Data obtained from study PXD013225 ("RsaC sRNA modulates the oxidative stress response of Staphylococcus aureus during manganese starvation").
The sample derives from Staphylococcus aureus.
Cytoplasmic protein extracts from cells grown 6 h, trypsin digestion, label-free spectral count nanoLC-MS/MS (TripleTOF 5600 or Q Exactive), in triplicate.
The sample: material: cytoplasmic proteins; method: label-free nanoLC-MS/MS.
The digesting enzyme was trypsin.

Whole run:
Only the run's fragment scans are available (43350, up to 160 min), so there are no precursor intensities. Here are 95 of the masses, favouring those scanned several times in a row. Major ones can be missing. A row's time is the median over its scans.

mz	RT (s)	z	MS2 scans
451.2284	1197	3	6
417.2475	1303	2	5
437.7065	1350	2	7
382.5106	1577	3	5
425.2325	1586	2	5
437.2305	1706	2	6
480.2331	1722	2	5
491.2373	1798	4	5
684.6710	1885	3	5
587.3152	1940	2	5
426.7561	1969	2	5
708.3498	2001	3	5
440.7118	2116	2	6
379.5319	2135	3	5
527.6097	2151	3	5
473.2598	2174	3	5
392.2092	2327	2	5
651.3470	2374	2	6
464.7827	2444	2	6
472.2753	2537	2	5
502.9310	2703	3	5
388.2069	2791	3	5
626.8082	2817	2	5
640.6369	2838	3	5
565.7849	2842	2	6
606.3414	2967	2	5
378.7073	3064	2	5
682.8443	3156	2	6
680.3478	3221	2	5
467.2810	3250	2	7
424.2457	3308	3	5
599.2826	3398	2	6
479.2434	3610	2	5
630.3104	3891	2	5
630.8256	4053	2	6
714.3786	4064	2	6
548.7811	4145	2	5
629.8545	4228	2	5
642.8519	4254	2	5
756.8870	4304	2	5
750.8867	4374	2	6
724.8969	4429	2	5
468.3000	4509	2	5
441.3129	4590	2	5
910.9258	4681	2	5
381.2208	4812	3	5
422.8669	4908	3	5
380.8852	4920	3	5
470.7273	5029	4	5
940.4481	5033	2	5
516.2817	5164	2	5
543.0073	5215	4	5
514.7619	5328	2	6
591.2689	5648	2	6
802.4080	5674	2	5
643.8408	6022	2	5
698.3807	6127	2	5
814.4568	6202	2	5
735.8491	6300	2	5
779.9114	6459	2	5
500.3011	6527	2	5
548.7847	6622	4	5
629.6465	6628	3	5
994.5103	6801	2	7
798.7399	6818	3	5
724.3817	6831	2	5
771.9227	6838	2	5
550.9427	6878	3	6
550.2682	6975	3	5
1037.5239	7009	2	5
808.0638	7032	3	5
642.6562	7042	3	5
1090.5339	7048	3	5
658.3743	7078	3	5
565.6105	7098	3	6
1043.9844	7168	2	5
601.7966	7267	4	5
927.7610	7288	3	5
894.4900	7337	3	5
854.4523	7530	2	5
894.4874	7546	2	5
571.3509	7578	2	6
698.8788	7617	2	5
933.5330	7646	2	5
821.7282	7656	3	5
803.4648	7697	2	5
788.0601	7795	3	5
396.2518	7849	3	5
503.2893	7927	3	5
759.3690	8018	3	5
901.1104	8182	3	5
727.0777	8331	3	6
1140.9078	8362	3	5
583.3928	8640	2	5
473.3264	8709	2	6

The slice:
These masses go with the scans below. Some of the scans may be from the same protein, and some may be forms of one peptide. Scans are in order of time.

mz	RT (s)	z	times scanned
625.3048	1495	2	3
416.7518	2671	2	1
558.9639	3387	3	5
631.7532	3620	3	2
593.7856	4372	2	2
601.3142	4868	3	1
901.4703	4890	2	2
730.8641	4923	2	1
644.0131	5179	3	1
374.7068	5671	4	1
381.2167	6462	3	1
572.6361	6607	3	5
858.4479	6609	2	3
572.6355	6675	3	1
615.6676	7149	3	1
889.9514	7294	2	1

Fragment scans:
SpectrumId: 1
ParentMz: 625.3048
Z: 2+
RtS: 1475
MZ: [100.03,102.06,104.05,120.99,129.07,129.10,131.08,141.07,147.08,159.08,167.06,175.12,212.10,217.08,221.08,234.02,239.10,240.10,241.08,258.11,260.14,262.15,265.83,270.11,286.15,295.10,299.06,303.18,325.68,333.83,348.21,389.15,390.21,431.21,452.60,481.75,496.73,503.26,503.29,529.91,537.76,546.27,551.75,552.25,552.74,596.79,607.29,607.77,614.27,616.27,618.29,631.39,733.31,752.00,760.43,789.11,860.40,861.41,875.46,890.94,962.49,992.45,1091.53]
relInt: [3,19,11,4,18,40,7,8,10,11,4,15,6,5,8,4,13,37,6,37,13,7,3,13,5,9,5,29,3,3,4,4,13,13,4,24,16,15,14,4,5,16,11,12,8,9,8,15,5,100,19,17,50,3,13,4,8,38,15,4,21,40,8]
Putative peptide: GTESDEKIQSR
How sure: almost certain
Protein: Guanylate kinase (gmk_1, X5E322)
Fragment matches: {"y1": 175.12, "y2": 262.15, "y3": 390.21, "y4": 503.29, "y5": 631.39, "y6": 760.43, "y7": 875.46, "y8": 962.49, "y8++": 481.75, "y9": 1091.53, "y9++": 546.27, "y10++": 596.79, "b2": 159.08, "b8": 860.40, "b2-H2O": 141.07, "b3-H2O": 270.11, "a2": 131.08, "imm. E": 102.06}
Further peaks fit a co-eluting peptide: EQMKDDAEQR, 2+, precursor 625.28. Ions: b2 258.11, y2 303.18, b3 389.15, y4 503.26, y5 618.29, y6 733.31, y7 861.41, y8 992.45

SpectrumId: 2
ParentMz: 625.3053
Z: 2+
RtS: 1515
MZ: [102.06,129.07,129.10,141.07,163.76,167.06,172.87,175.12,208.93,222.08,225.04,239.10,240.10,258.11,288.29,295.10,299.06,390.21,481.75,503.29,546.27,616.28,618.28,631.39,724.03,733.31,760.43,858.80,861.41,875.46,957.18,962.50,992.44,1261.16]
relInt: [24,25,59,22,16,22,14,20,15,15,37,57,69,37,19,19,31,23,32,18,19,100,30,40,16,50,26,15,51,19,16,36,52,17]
Same precursor as scan 1. The peaks in common include that scan's y3, y4, y5, y6, y7, y8, y8++ and y9++.
Putative peptide: GTESDEKIQSR
How sure: almost certain
Protein: Guanylate kinase (gmk_1, X5E322)
Fragment matches: {"y1": 175.12, "y3": 390.21, "y4": 503.29, "y5": 631.39, "y6": 760.43, "y7": 875.46, "y8": 962.50, "y8++": 481.75, "y9++": 546.27, "b2-H2O": 141.07, "imm. E": 102.06}
Further peaks fit a co-eluting peptide: EQMKDDAEQR, 2+, precursor 625.28. Ions: b2 258.11, y5 618.28, y6 733.31, y7 861.41, y8 992.44

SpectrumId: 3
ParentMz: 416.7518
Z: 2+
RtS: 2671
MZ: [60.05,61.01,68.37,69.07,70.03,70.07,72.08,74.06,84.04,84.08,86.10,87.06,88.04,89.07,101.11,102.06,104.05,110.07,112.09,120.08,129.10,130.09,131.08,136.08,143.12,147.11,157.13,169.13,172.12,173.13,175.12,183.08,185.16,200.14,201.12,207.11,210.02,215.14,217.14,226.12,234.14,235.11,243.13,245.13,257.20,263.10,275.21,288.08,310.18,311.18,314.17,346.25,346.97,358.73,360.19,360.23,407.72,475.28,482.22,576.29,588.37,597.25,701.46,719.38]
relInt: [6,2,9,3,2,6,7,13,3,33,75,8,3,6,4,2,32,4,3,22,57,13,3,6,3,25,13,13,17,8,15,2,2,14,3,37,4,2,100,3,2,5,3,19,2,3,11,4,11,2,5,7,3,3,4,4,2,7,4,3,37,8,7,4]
Putative peptide: MILEAKK
How sure: highly likely
Protein: Guanylate kinase (gmk_1, X5E322)
Fragment matches: {"y1": 147.11, "y2": 275.21, "y3": 346.25, "y5": 588.37, "y6": 701.46, "b2": 245.13, "y1-H2O": 129.10, "y1-NH3": 130.09, "y2-H2O": 257.20, "a2": 217.14, "internal AK": 200.14, "internal LE-CO": 215.14, "internal LE": 243.13, "imm. E-H2O": 84.04, "imm. K-NH3": 84.08, "imm. L/I": 86.10, "imm. K": 101.11, "imm. E": 102.06, "imm. M": 104.05}

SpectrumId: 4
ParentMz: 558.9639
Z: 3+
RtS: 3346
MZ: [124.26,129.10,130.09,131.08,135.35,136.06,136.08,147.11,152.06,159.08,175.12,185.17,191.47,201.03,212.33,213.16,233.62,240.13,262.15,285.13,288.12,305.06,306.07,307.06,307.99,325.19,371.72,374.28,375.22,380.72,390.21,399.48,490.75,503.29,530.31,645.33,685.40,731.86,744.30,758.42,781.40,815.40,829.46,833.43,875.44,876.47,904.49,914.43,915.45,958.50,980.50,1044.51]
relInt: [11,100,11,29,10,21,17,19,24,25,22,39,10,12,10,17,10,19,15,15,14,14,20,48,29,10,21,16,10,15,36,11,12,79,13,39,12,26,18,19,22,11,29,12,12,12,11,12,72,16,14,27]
Against scan 2, the neutral mass is about 425.27 Da heavier. Recurring here: scan 2's y1, y3 and y4.
Putative peptide: LVGRGTESDEKIQSR
How sure: almost certain
Protein: Guanylate kinase (gmk_1, X5E322)
Fragment matches: {"y1": 175.12, "y2": 262.15, "y3": 390.21, "y4": 503.29, "y6++": 380.72, "y13++": 731.86, "y14++": 781.40, "b2": 213.16, "b9": 915.45, "b10": 1044.51, "y6-H2O++": 371.72, "a2": 185.17, "internal GTE": 288.12}

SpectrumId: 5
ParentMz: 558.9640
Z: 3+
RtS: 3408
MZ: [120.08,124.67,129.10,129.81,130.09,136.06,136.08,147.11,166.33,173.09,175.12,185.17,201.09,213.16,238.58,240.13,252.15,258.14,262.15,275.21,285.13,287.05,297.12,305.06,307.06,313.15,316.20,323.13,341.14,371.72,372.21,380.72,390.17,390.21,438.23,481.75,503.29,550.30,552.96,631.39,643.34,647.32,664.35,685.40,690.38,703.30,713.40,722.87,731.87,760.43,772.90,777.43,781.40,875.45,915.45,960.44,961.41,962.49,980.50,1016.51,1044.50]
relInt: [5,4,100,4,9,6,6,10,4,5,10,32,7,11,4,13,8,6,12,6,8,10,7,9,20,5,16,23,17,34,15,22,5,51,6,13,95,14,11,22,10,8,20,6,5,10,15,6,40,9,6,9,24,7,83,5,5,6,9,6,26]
The same precursor as scan 4. The peaks in common include that scan's b10, y1, y2, y3, y4, y6++, y13++ and y14++.
Putative peptide: LVGRGTESDEKIQSR
How sure: almost certain
Protein: Guanylate kinase (gmk_1, X5E322)
Fragment matches: {"y1": 175.12, "y2": 262.15, "y3": 390.21, "y4": 503.29, "y4++": 252.15, "y5": 631.39, "y5++": 316.20, "y6": 760.43, "y6++": 380.72, "y7++": 438.23, "y8": 962.49, "y8++": 481.75, "y13++": 731.87, "y14++": 781.40, "b2": 213.16, "b7": 713.40, "b9": 915.45, "b10": 1044.50, "b12++": 643.34, "y6-H2O++": 371.72, "y6-NH3++": 372.21, "y13-H2O++": 722.87, "a2": 185.17, "a7": 685.40, "a10": 1016.51, "precursor-H2O+++": 552.96, "internal EK-H2O": 240.13, "internal EK": 258.14}

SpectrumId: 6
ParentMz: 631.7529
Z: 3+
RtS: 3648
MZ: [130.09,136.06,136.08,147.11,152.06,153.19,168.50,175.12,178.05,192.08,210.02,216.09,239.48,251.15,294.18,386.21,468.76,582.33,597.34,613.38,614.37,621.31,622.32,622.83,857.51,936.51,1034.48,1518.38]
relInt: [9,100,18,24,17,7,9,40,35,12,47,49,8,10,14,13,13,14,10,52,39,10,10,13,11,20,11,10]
Putative peptide: no confident match

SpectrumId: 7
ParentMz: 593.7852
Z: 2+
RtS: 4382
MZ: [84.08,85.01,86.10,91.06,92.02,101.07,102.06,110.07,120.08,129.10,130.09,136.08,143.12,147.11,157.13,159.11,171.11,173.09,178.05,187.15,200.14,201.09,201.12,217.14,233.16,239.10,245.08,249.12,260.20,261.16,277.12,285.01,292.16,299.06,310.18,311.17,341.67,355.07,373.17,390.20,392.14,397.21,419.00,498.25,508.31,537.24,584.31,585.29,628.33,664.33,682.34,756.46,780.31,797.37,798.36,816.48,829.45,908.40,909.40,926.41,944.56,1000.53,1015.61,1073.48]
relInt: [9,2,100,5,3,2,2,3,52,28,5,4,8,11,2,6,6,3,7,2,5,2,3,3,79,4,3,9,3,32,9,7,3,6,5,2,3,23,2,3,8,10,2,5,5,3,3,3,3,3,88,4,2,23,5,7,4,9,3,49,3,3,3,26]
Putative peptide: IFEDPSTSYK
How sure: almost certain
Protein: Guanylate kinase (gmk_1, X5E322)
Fragment matches: {"y1": 147.11, "y2": 310.18, "y3": 397.21, "y4": 498.25, "y5": 585.29, "y6": 682.34, "y6++": 341.67, "y7": 797.37, "y8": 926.41, "y9": 1073.48, "y9++": 537.24, "b2": 261.16, "b3": 390.20, "y1-H2O": 129.10, "y1-NH3": 130.09, "y2-H2O": 292.16, "y6-H2O": 664.33, "y8-H2O": 908.40, "a2": 233.16, "internal ED": 245.08, "internal FE-CO": 249.12, "internal FE": 277.12, "internal PSTS": 373.17, "internal FED": 392.14, "imm. K-NH3": 84.08, "imm. L/I": 86.10, "imm. E": 102.06, "imm. F": 120.08, "imm. Y": 136.08}

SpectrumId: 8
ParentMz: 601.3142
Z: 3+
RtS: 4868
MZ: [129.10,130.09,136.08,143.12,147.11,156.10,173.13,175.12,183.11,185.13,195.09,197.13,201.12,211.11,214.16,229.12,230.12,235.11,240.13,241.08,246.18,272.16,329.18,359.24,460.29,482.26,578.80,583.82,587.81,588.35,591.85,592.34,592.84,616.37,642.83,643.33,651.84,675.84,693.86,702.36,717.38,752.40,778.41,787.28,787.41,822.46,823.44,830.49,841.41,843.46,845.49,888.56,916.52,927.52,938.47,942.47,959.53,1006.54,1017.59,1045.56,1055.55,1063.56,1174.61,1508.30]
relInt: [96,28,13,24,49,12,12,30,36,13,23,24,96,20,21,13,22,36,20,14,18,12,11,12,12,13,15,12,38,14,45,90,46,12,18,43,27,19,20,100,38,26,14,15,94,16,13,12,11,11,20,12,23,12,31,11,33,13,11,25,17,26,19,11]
Putative peptide: EVGLTQEEAKEQTALR
How sure: almost certain
Protein: UPF0291 protein SAV1341 (SAV1341, P60074)
Fragment matches: {"y1": 175.12, "y3": 359.24, "y4": 460.29, "y5": 588.35, "y6": 717.38, "y7": 845.49, "y8": 916.52, "y9": 1045.56, "y10": 1174.61, "y10++": 587.81, "y11++": 651.84, "y12++": 702.36, "y14++": 787.41, "b2": 229.12, "y10-H2O++": 578.80, "y11-H2O++": 642.83, "y11-NH3++": 643.33, "y12-NH3++": 693.86, "y14-H2O++": 778.41, "b2-H2O": 211.11, "b5-H2O": 482.26, "a2": 201.12, "internal AL": 185.13, "internal TQ": 230.12, "internal GLT": 272.16, "internal EAK": 329.18}

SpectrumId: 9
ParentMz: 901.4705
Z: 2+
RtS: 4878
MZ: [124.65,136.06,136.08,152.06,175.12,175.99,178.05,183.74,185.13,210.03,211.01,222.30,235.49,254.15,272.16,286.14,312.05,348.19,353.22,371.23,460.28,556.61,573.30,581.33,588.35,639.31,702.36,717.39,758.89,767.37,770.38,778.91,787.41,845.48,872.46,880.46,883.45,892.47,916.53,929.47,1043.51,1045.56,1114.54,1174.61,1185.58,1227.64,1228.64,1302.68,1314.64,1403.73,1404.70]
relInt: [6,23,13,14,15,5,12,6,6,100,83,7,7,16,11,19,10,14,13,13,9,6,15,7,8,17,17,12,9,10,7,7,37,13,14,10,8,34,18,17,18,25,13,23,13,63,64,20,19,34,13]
Same neutral mass as scan 8, at another charge and at about the same time. Shared peaks include that scan's y5, y6, y7, y8, y9, y10, y12++ and y14++.
Putative peptide: EVGLTQEEAKEQTALR
How sure: almost certain
Protein: UPF0291 protein SAV1341 (SAV1341, P60074)
Fragment matches: {"y1": 175.12, "y4": 460.28, "y5": 588.35, "y6": 717.39, "y7": 845.48, "y8": 916.53, "y9": 1045.56, "y10": 1174.61, "y11": 1302.68, "y12": 1403.73, "y12++": 702.36, "y13++": 758.89, "y14++": 787.41, "b3": 286.14, "y14-NH3++": 778.91, "precursor-H2O++": 892.47, "internal GLT-H2O": 254.15, "internal GLT": 272.16, "internal VGLT": 371.23}

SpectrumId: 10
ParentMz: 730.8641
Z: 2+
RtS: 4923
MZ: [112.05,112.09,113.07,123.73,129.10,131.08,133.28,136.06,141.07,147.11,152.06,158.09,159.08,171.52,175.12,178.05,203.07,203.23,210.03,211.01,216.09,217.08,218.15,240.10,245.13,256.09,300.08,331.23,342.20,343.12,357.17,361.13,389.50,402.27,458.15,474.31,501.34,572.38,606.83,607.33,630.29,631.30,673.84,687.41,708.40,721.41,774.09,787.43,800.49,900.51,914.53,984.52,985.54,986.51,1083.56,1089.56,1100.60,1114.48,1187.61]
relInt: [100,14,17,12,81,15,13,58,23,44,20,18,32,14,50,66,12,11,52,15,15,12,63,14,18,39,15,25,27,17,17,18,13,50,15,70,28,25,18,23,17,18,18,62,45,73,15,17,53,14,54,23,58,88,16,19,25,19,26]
Putative peptide: GTDSDANLDAVAIAK
How sure: almost certain
Protein: Hydroxyethylthiazole kinase (thiM, P66922)
Fragment matches: {"y1": 147.11, "y2": 218.15, "y3": 331.23, "y4": 402.27, "y5": 501.34, "y6": 572.38, "y7": 687.41, "y8": 800.49, "y9": 914.53, "y11": 1100.60, "b2": 159.08, "b4": 361.13, "y1-H2O": 129.10, "b2-H2O": 141.07, "b3-H2O": 256.09, "b4-H2O": 343.12, "b5-H2O": 458.15, "a2": 131.08, "internal DAVA": 357.17}

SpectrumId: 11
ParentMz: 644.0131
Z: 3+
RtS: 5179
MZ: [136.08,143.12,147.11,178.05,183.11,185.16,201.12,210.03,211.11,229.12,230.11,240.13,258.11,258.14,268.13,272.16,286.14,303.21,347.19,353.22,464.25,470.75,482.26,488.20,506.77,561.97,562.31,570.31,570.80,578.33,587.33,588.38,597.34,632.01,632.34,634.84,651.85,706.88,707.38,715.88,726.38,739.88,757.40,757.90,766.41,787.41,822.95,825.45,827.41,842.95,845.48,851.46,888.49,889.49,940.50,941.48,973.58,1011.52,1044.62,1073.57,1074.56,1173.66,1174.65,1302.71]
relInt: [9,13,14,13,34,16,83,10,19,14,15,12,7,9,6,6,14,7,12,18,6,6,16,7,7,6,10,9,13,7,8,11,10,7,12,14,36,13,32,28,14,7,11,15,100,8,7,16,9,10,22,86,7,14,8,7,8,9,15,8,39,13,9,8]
Compared with scan 9, this peptide measures about 128.09 Da heavier. Recurring here: scan 9's b3. Moved by the same mass: scan 9's y1 to 303.21 (y2 here), y4 to 588.38 (y5 here), y6 to 845.48 (y7 here), y7 to 973.58 (y8 here), y8 to 1044.62 (y9 here).
Putative peptide: EVGLTQEEAKEQTALRK
How sure: almost certain
Protein: UPF0291 protein SAV1341 (SAV1341, P60074)
Fragment matches: {"y1": 147.11, "y2": 303.21, "y5": 588.38, "y7": 845.48, "y8": 973.58, "y9": 1044.62, "y10": 1173.66, "y10++": 587.33, "y11": 1302.71, "y11++": 651.85, "y12++": 715.88, "y13++": 766.41, "y14++": 822.95, "y15++": 851.46, "b2": 229.12, "b3": 286.14, "y10-H2O++": 578.33, "y12-H2O++": 706.88, "y12-NH3++": 707.38, "y13-H2O++": 757.40, "y13-NH3++": 757.90, "y15-NH3++": 842.95, "b2-H2O": 211.11, "b3-H2O": 268.13, "b5-H2O": 482.26, "a2": 201.12, "a3": 258.14, "internal TQ": 230.11, "internal QE": 258.11, "internal GLT": 272.16, "internal TQEE": 488.20}

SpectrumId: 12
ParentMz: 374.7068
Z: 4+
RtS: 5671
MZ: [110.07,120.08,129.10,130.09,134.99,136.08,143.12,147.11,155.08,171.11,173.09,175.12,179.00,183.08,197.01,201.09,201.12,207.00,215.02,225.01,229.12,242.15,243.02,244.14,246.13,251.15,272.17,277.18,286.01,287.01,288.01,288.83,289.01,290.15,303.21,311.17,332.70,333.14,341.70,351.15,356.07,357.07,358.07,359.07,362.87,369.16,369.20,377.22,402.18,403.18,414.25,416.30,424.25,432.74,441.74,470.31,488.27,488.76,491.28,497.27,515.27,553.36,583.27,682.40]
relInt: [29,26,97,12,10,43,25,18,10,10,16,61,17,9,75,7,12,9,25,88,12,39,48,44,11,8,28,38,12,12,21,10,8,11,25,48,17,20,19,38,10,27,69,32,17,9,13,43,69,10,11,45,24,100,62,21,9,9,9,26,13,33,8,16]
Putative peptide: IQC(+57.02)IVEAEHLKR
How sure: almost certain
Protein: Guanylate kinase (gmk_1, X5E322)
Fragment matches: {"y1": 175.12, "y2": 303.21, "y3": 416.30, "y4": 553.36, "y4++": 277.18, "y5": 682.40, "y5++": 341.70, "y6++": 377.22, "y7++": 441.74, "y8++": 491.28, "b2": 242.15, "b3": 402.18, "b4": 515.27, "y5-H2O++": 332.70, "y7-H2O++": 432.74, "imm. H": 110.07}

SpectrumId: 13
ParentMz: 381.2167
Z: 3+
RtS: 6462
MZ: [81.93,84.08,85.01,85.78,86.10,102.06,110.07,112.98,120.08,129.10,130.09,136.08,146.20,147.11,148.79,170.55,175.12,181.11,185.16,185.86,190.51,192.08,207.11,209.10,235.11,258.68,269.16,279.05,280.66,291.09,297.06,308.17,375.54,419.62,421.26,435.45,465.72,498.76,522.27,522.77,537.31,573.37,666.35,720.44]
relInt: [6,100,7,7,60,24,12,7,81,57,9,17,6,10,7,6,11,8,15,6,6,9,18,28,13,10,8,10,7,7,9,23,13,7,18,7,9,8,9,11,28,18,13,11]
Putative peptide: KAYLESFRK
How sure: highly likely
Protein: UPF0291 protein SAV1341 (SAV1341, P60074)
Fragment matches: {"y1": 147.11, "y4": 537.31, "y4++": 269.16, "y5": 666.35, "y1-H2O": 129.10, "y1-NH3": 130.09, "y8-NH3++": 498.76, "precursor-NH3+++": 375.54, "imm. K-NH3": 84.08, "imm. L/I": 86.10, "imm. E": 102.06, "imm. F": 120.08, "imm. Y": 136.08}

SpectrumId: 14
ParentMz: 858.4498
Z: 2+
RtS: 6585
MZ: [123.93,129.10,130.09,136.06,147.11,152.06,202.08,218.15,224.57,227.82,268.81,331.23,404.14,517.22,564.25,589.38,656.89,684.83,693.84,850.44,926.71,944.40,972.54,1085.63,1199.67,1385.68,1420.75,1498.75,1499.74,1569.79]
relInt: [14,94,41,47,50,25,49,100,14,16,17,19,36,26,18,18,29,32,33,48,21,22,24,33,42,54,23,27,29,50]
Putative peptide: SNSDLNIERINELAK
How sure: almost certain
Protein: UPF0291 protein SAV1341 (SAV1341, P60074)
Fragment matches: {"y1": 147.11, "y2": 218.15, "y3": 331.23, "y8": 972.54, "y9": 1085.63, "y10": 1199.67, "y11++": 656.89, "b2": 202.08, "b4": 404.14, "b5": 517.22, "b12": 1385.68, "b13": 1498.75, "b14": 1569.79, "y1-H2O": 129.10, "y1-NH3": 130.09, "b12-NH3++": 684.83}

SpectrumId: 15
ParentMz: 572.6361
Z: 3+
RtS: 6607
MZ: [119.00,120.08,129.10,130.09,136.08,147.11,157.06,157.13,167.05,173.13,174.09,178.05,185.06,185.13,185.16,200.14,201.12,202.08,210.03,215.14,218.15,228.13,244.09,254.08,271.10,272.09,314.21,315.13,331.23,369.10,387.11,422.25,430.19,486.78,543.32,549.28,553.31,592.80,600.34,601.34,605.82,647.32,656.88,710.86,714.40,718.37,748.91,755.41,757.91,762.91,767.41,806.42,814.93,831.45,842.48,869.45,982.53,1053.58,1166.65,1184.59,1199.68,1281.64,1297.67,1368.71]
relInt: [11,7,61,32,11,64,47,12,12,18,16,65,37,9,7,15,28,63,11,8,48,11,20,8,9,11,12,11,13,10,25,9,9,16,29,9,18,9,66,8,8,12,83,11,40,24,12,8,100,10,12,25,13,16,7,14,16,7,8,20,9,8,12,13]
The same neutral mass as scan 14, at another charge and at about the same time. The peaks in common include that scan's b2, y1, y2, y3, y10 and y11++.
Putative peptide: SNSDLNIERINELAK
How sure: almost certain
Protein: UPF0291 protein SAV1341 (SAV1341, P60074)
Fragment matches: {"y1": 147.11, "y2": 218.15, "y3": 331.23, "y7++": 422.25, "y8++": 486.78, "y9++": 543.32, "y10": 1199.68, "y10++": 600.34, "y11++": 656.88, "y12++": 714.40, "y13++": 757.91, "y14++": 814.93, "b2": 202.08, "y1-H2O": 129.10, "y1-NH3": 130.09, "y2-H2O": 200.14, "y2-NH3": 201.12, "y3-NH3": 314.21, "y13-H2O++": 748.91, "y14-NH3++": 806.42, "b2-NH3": 185.06, "b3-H2O": 271.10, "b3-NH3": 272.09, "b4-NH3": 387.11, "a2": 174.09, "internal LA-CO": 157.13, "internal LA": 185.13, "internal LN": 228.13, "internal NE": 244.09, "internal NSDL": 430.19}

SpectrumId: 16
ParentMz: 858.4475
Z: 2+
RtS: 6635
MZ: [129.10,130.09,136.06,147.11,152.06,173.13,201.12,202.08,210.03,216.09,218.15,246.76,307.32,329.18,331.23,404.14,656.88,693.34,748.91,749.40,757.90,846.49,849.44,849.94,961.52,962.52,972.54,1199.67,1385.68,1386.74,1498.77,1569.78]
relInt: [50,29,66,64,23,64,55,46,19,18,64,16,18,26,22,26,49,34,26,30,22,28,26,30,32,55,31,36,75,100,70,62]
The same precursor as scan 14. Shared peaks include scan 14's b4, b14, y1, y2, y3, y8, y10 and y11++.
Putative peptide: SNSDLNIERINELAK
How sure: almost certain
Protein: UPF0291 protein SAV1341 (SAV1341, P60074)
Fragment matches: {"y1": 147.11, "y2": 218.15, "y3": 331.23, "y8": 972.54, "y10": 1199.67, "y11++": 656.88, "b2": 202.08, "b4": 404.14, "b12++": 693.34, "b14": 1569.78, "y1-H2O": 129.10, "y1-NH3": 130.09, "y2-NH3": 201.12, "y13-H2O++": 748.91, "y13-NH3++": 749.40, "precursor-H2O++": 849.44, "precursor-NH3++": 849.94}

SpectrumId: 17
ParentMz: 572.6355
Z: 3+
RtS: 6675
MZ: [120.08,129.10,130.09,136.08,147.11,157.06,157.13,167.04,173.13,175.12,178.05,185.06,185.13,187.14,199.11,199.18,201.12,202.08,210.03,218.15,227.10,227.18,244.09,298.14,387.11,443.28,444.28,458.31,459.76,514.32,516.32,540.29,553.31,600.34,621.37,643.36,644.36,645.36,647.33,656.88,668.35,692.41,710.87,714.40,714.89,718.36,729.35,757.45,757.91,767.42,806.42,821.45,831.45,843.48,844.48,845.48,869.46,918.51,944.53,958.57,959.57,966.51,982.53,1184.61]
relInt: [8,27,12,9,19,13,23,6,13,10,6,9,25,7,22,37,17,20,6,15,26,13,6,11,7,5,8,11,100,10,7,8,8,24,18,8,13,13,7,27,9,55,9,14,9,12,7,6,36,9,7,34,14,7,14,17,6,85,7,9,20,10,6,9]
The same neutral mass as scan 14, in a different charge state. Shared peaks include that scan's b2, y1, y2 and y11++.
Putative peptide: SNSDLNIERINELAK
How sure: highly likely
Protein: UPF0291 protein SAV1341 (SAV1341, P60074)
Fragment matches: {"y1": 147.11, "y2": 218.15, "y10++": 600.34, "y11++": 656.88, "y12++": 714.40, "y13++": 757.91, "b2": 202.08, "y1-H2O": 129.10, "y1-NH3": 130.09, "y2-NH3": 201.12, "y14-NH3++": 806.42, "b2-NH3": 185.06, "b4-NH3": 387.11}

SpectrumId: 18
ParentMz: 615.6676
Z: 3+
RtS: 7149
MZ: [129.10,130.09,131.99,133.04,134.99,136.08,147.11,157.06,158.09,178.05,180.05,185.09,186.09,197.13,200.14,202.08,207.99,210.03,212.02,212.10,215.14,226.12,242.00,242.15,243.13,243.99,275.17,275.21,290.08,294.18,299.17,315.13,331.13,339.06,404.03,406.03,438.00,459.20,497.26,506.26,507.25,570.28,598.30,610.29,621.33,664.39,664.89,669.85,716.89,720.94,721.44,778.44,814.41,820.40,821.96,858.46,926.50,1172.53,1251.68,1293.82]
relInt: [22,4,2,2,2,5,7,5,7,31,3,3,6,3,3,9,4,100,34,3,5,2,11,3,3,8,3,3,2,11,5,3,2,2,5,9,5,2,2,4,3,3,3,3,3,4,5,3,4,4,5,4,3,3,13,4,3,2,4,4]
Putative peptide: SNSDLNIERINELAKK as its M+1 isotope
How sure: highly likely
Protein: UPF0291 protein SAV1341 (SAV1341, P60074)
Fragment matches: {"y1": 147.11, "y2": 275.21, "y11++": 664.39, "y12++": 720.94, "y13++": 778.44, "y14++": 821.96, "b2": 202.08, "y1-H2O": 129.10, "y1-NH3": 130.09, "y11++ isotope": 664.89, "y12++ isotope": 721.44}

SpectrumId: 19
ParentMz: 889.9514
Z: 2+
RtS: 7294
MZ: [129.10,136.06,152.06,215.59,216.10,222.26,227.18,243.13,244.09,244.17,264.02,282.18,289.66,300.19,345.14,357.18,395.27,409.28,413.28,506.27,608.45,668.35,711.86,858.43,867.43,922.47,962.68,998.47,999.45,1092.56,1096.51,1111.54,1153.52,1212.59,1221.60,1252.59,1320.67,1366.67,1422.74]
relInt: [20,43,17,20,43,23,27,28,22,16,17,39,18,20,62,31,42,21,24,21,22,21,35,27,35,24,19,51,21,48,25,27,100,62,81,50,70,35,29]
Putative peptide: IENPLTIC(+57.02)YTNDVVK
How sure: highly likely
Protein: Hydroxyethylthiazole kinase (thiM, P66922)
Fragment matches: {"y8": 998.47, "y9": 1111.54, "y10": 1212.59, "y12": 1422.74, "y12++": 711.86, "b2": 243.13, "b3": 357.18, "y1-H2O": 129.10}

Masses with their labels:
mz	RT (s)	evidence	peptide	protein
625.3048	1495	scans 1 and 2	GTESDEKIQSR	Guanylate kinase (X5E322)
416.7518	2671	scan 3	MILEAKK	Guanylate kinase (X5E322)
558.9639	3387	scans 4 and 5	LVGRGTESDEKIQSR	Guanylate kinase (X5E322)
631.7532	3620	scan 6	unassigned	-
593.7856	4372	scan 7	IFEDPSTSYK	Guanylate kinase (X5E322)
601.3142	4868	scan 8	EVGLTQEEAKEQTALR	SAV1341
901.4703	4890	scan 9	EVGLTQEEAKEQTALR	SAV1341
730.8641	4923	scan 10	GTDSDANLDAVAIAK	thiM
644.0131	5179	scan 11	EVGLTQEEAKEQTALRK	SAV1341
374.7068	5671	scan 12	IQC(+57.02)IVEAEHLKR	Guanylate kinase (X5E322)
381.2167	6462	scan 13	KAYLESFRK	SAV1341
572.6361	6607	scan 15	SNSDLNIERINELAK	SAV1341
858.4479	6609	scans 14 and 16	SNSDLNIERINELAK	SAV1341
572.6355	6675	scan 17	SNSDLNIERINELAK	SAV1341
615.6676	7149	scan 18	SNSDLNIERINELAKK as its M+1 isotope	SAV1341
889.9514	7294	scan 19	IENPLTIC(+57.02)YTNDVVK	thiM

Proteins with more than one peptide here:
- Scans 1, 2, 3, 4, 5, 7 and 12: 5 peptides of Guanylate kinase (gmk_1, X5E322). These scans cover residues 26-35, 136-150, 180-191 and 201-207 of its 207 residues.
- Scans 8, 9, 11, 13, 14, 15, 16, 17 and 18: 5 peptides of UPF0291 protein SAV1341 (SAV1341, P60074). These scans cover residues 2-17 and 20-44 of its 79 residues.
- Scans 10 and 19: 2 peptides of Hydroxyethylthiazole kinase (thiM, P66922). These scans cover residues 9-23 and 133-147 of its 263 residues.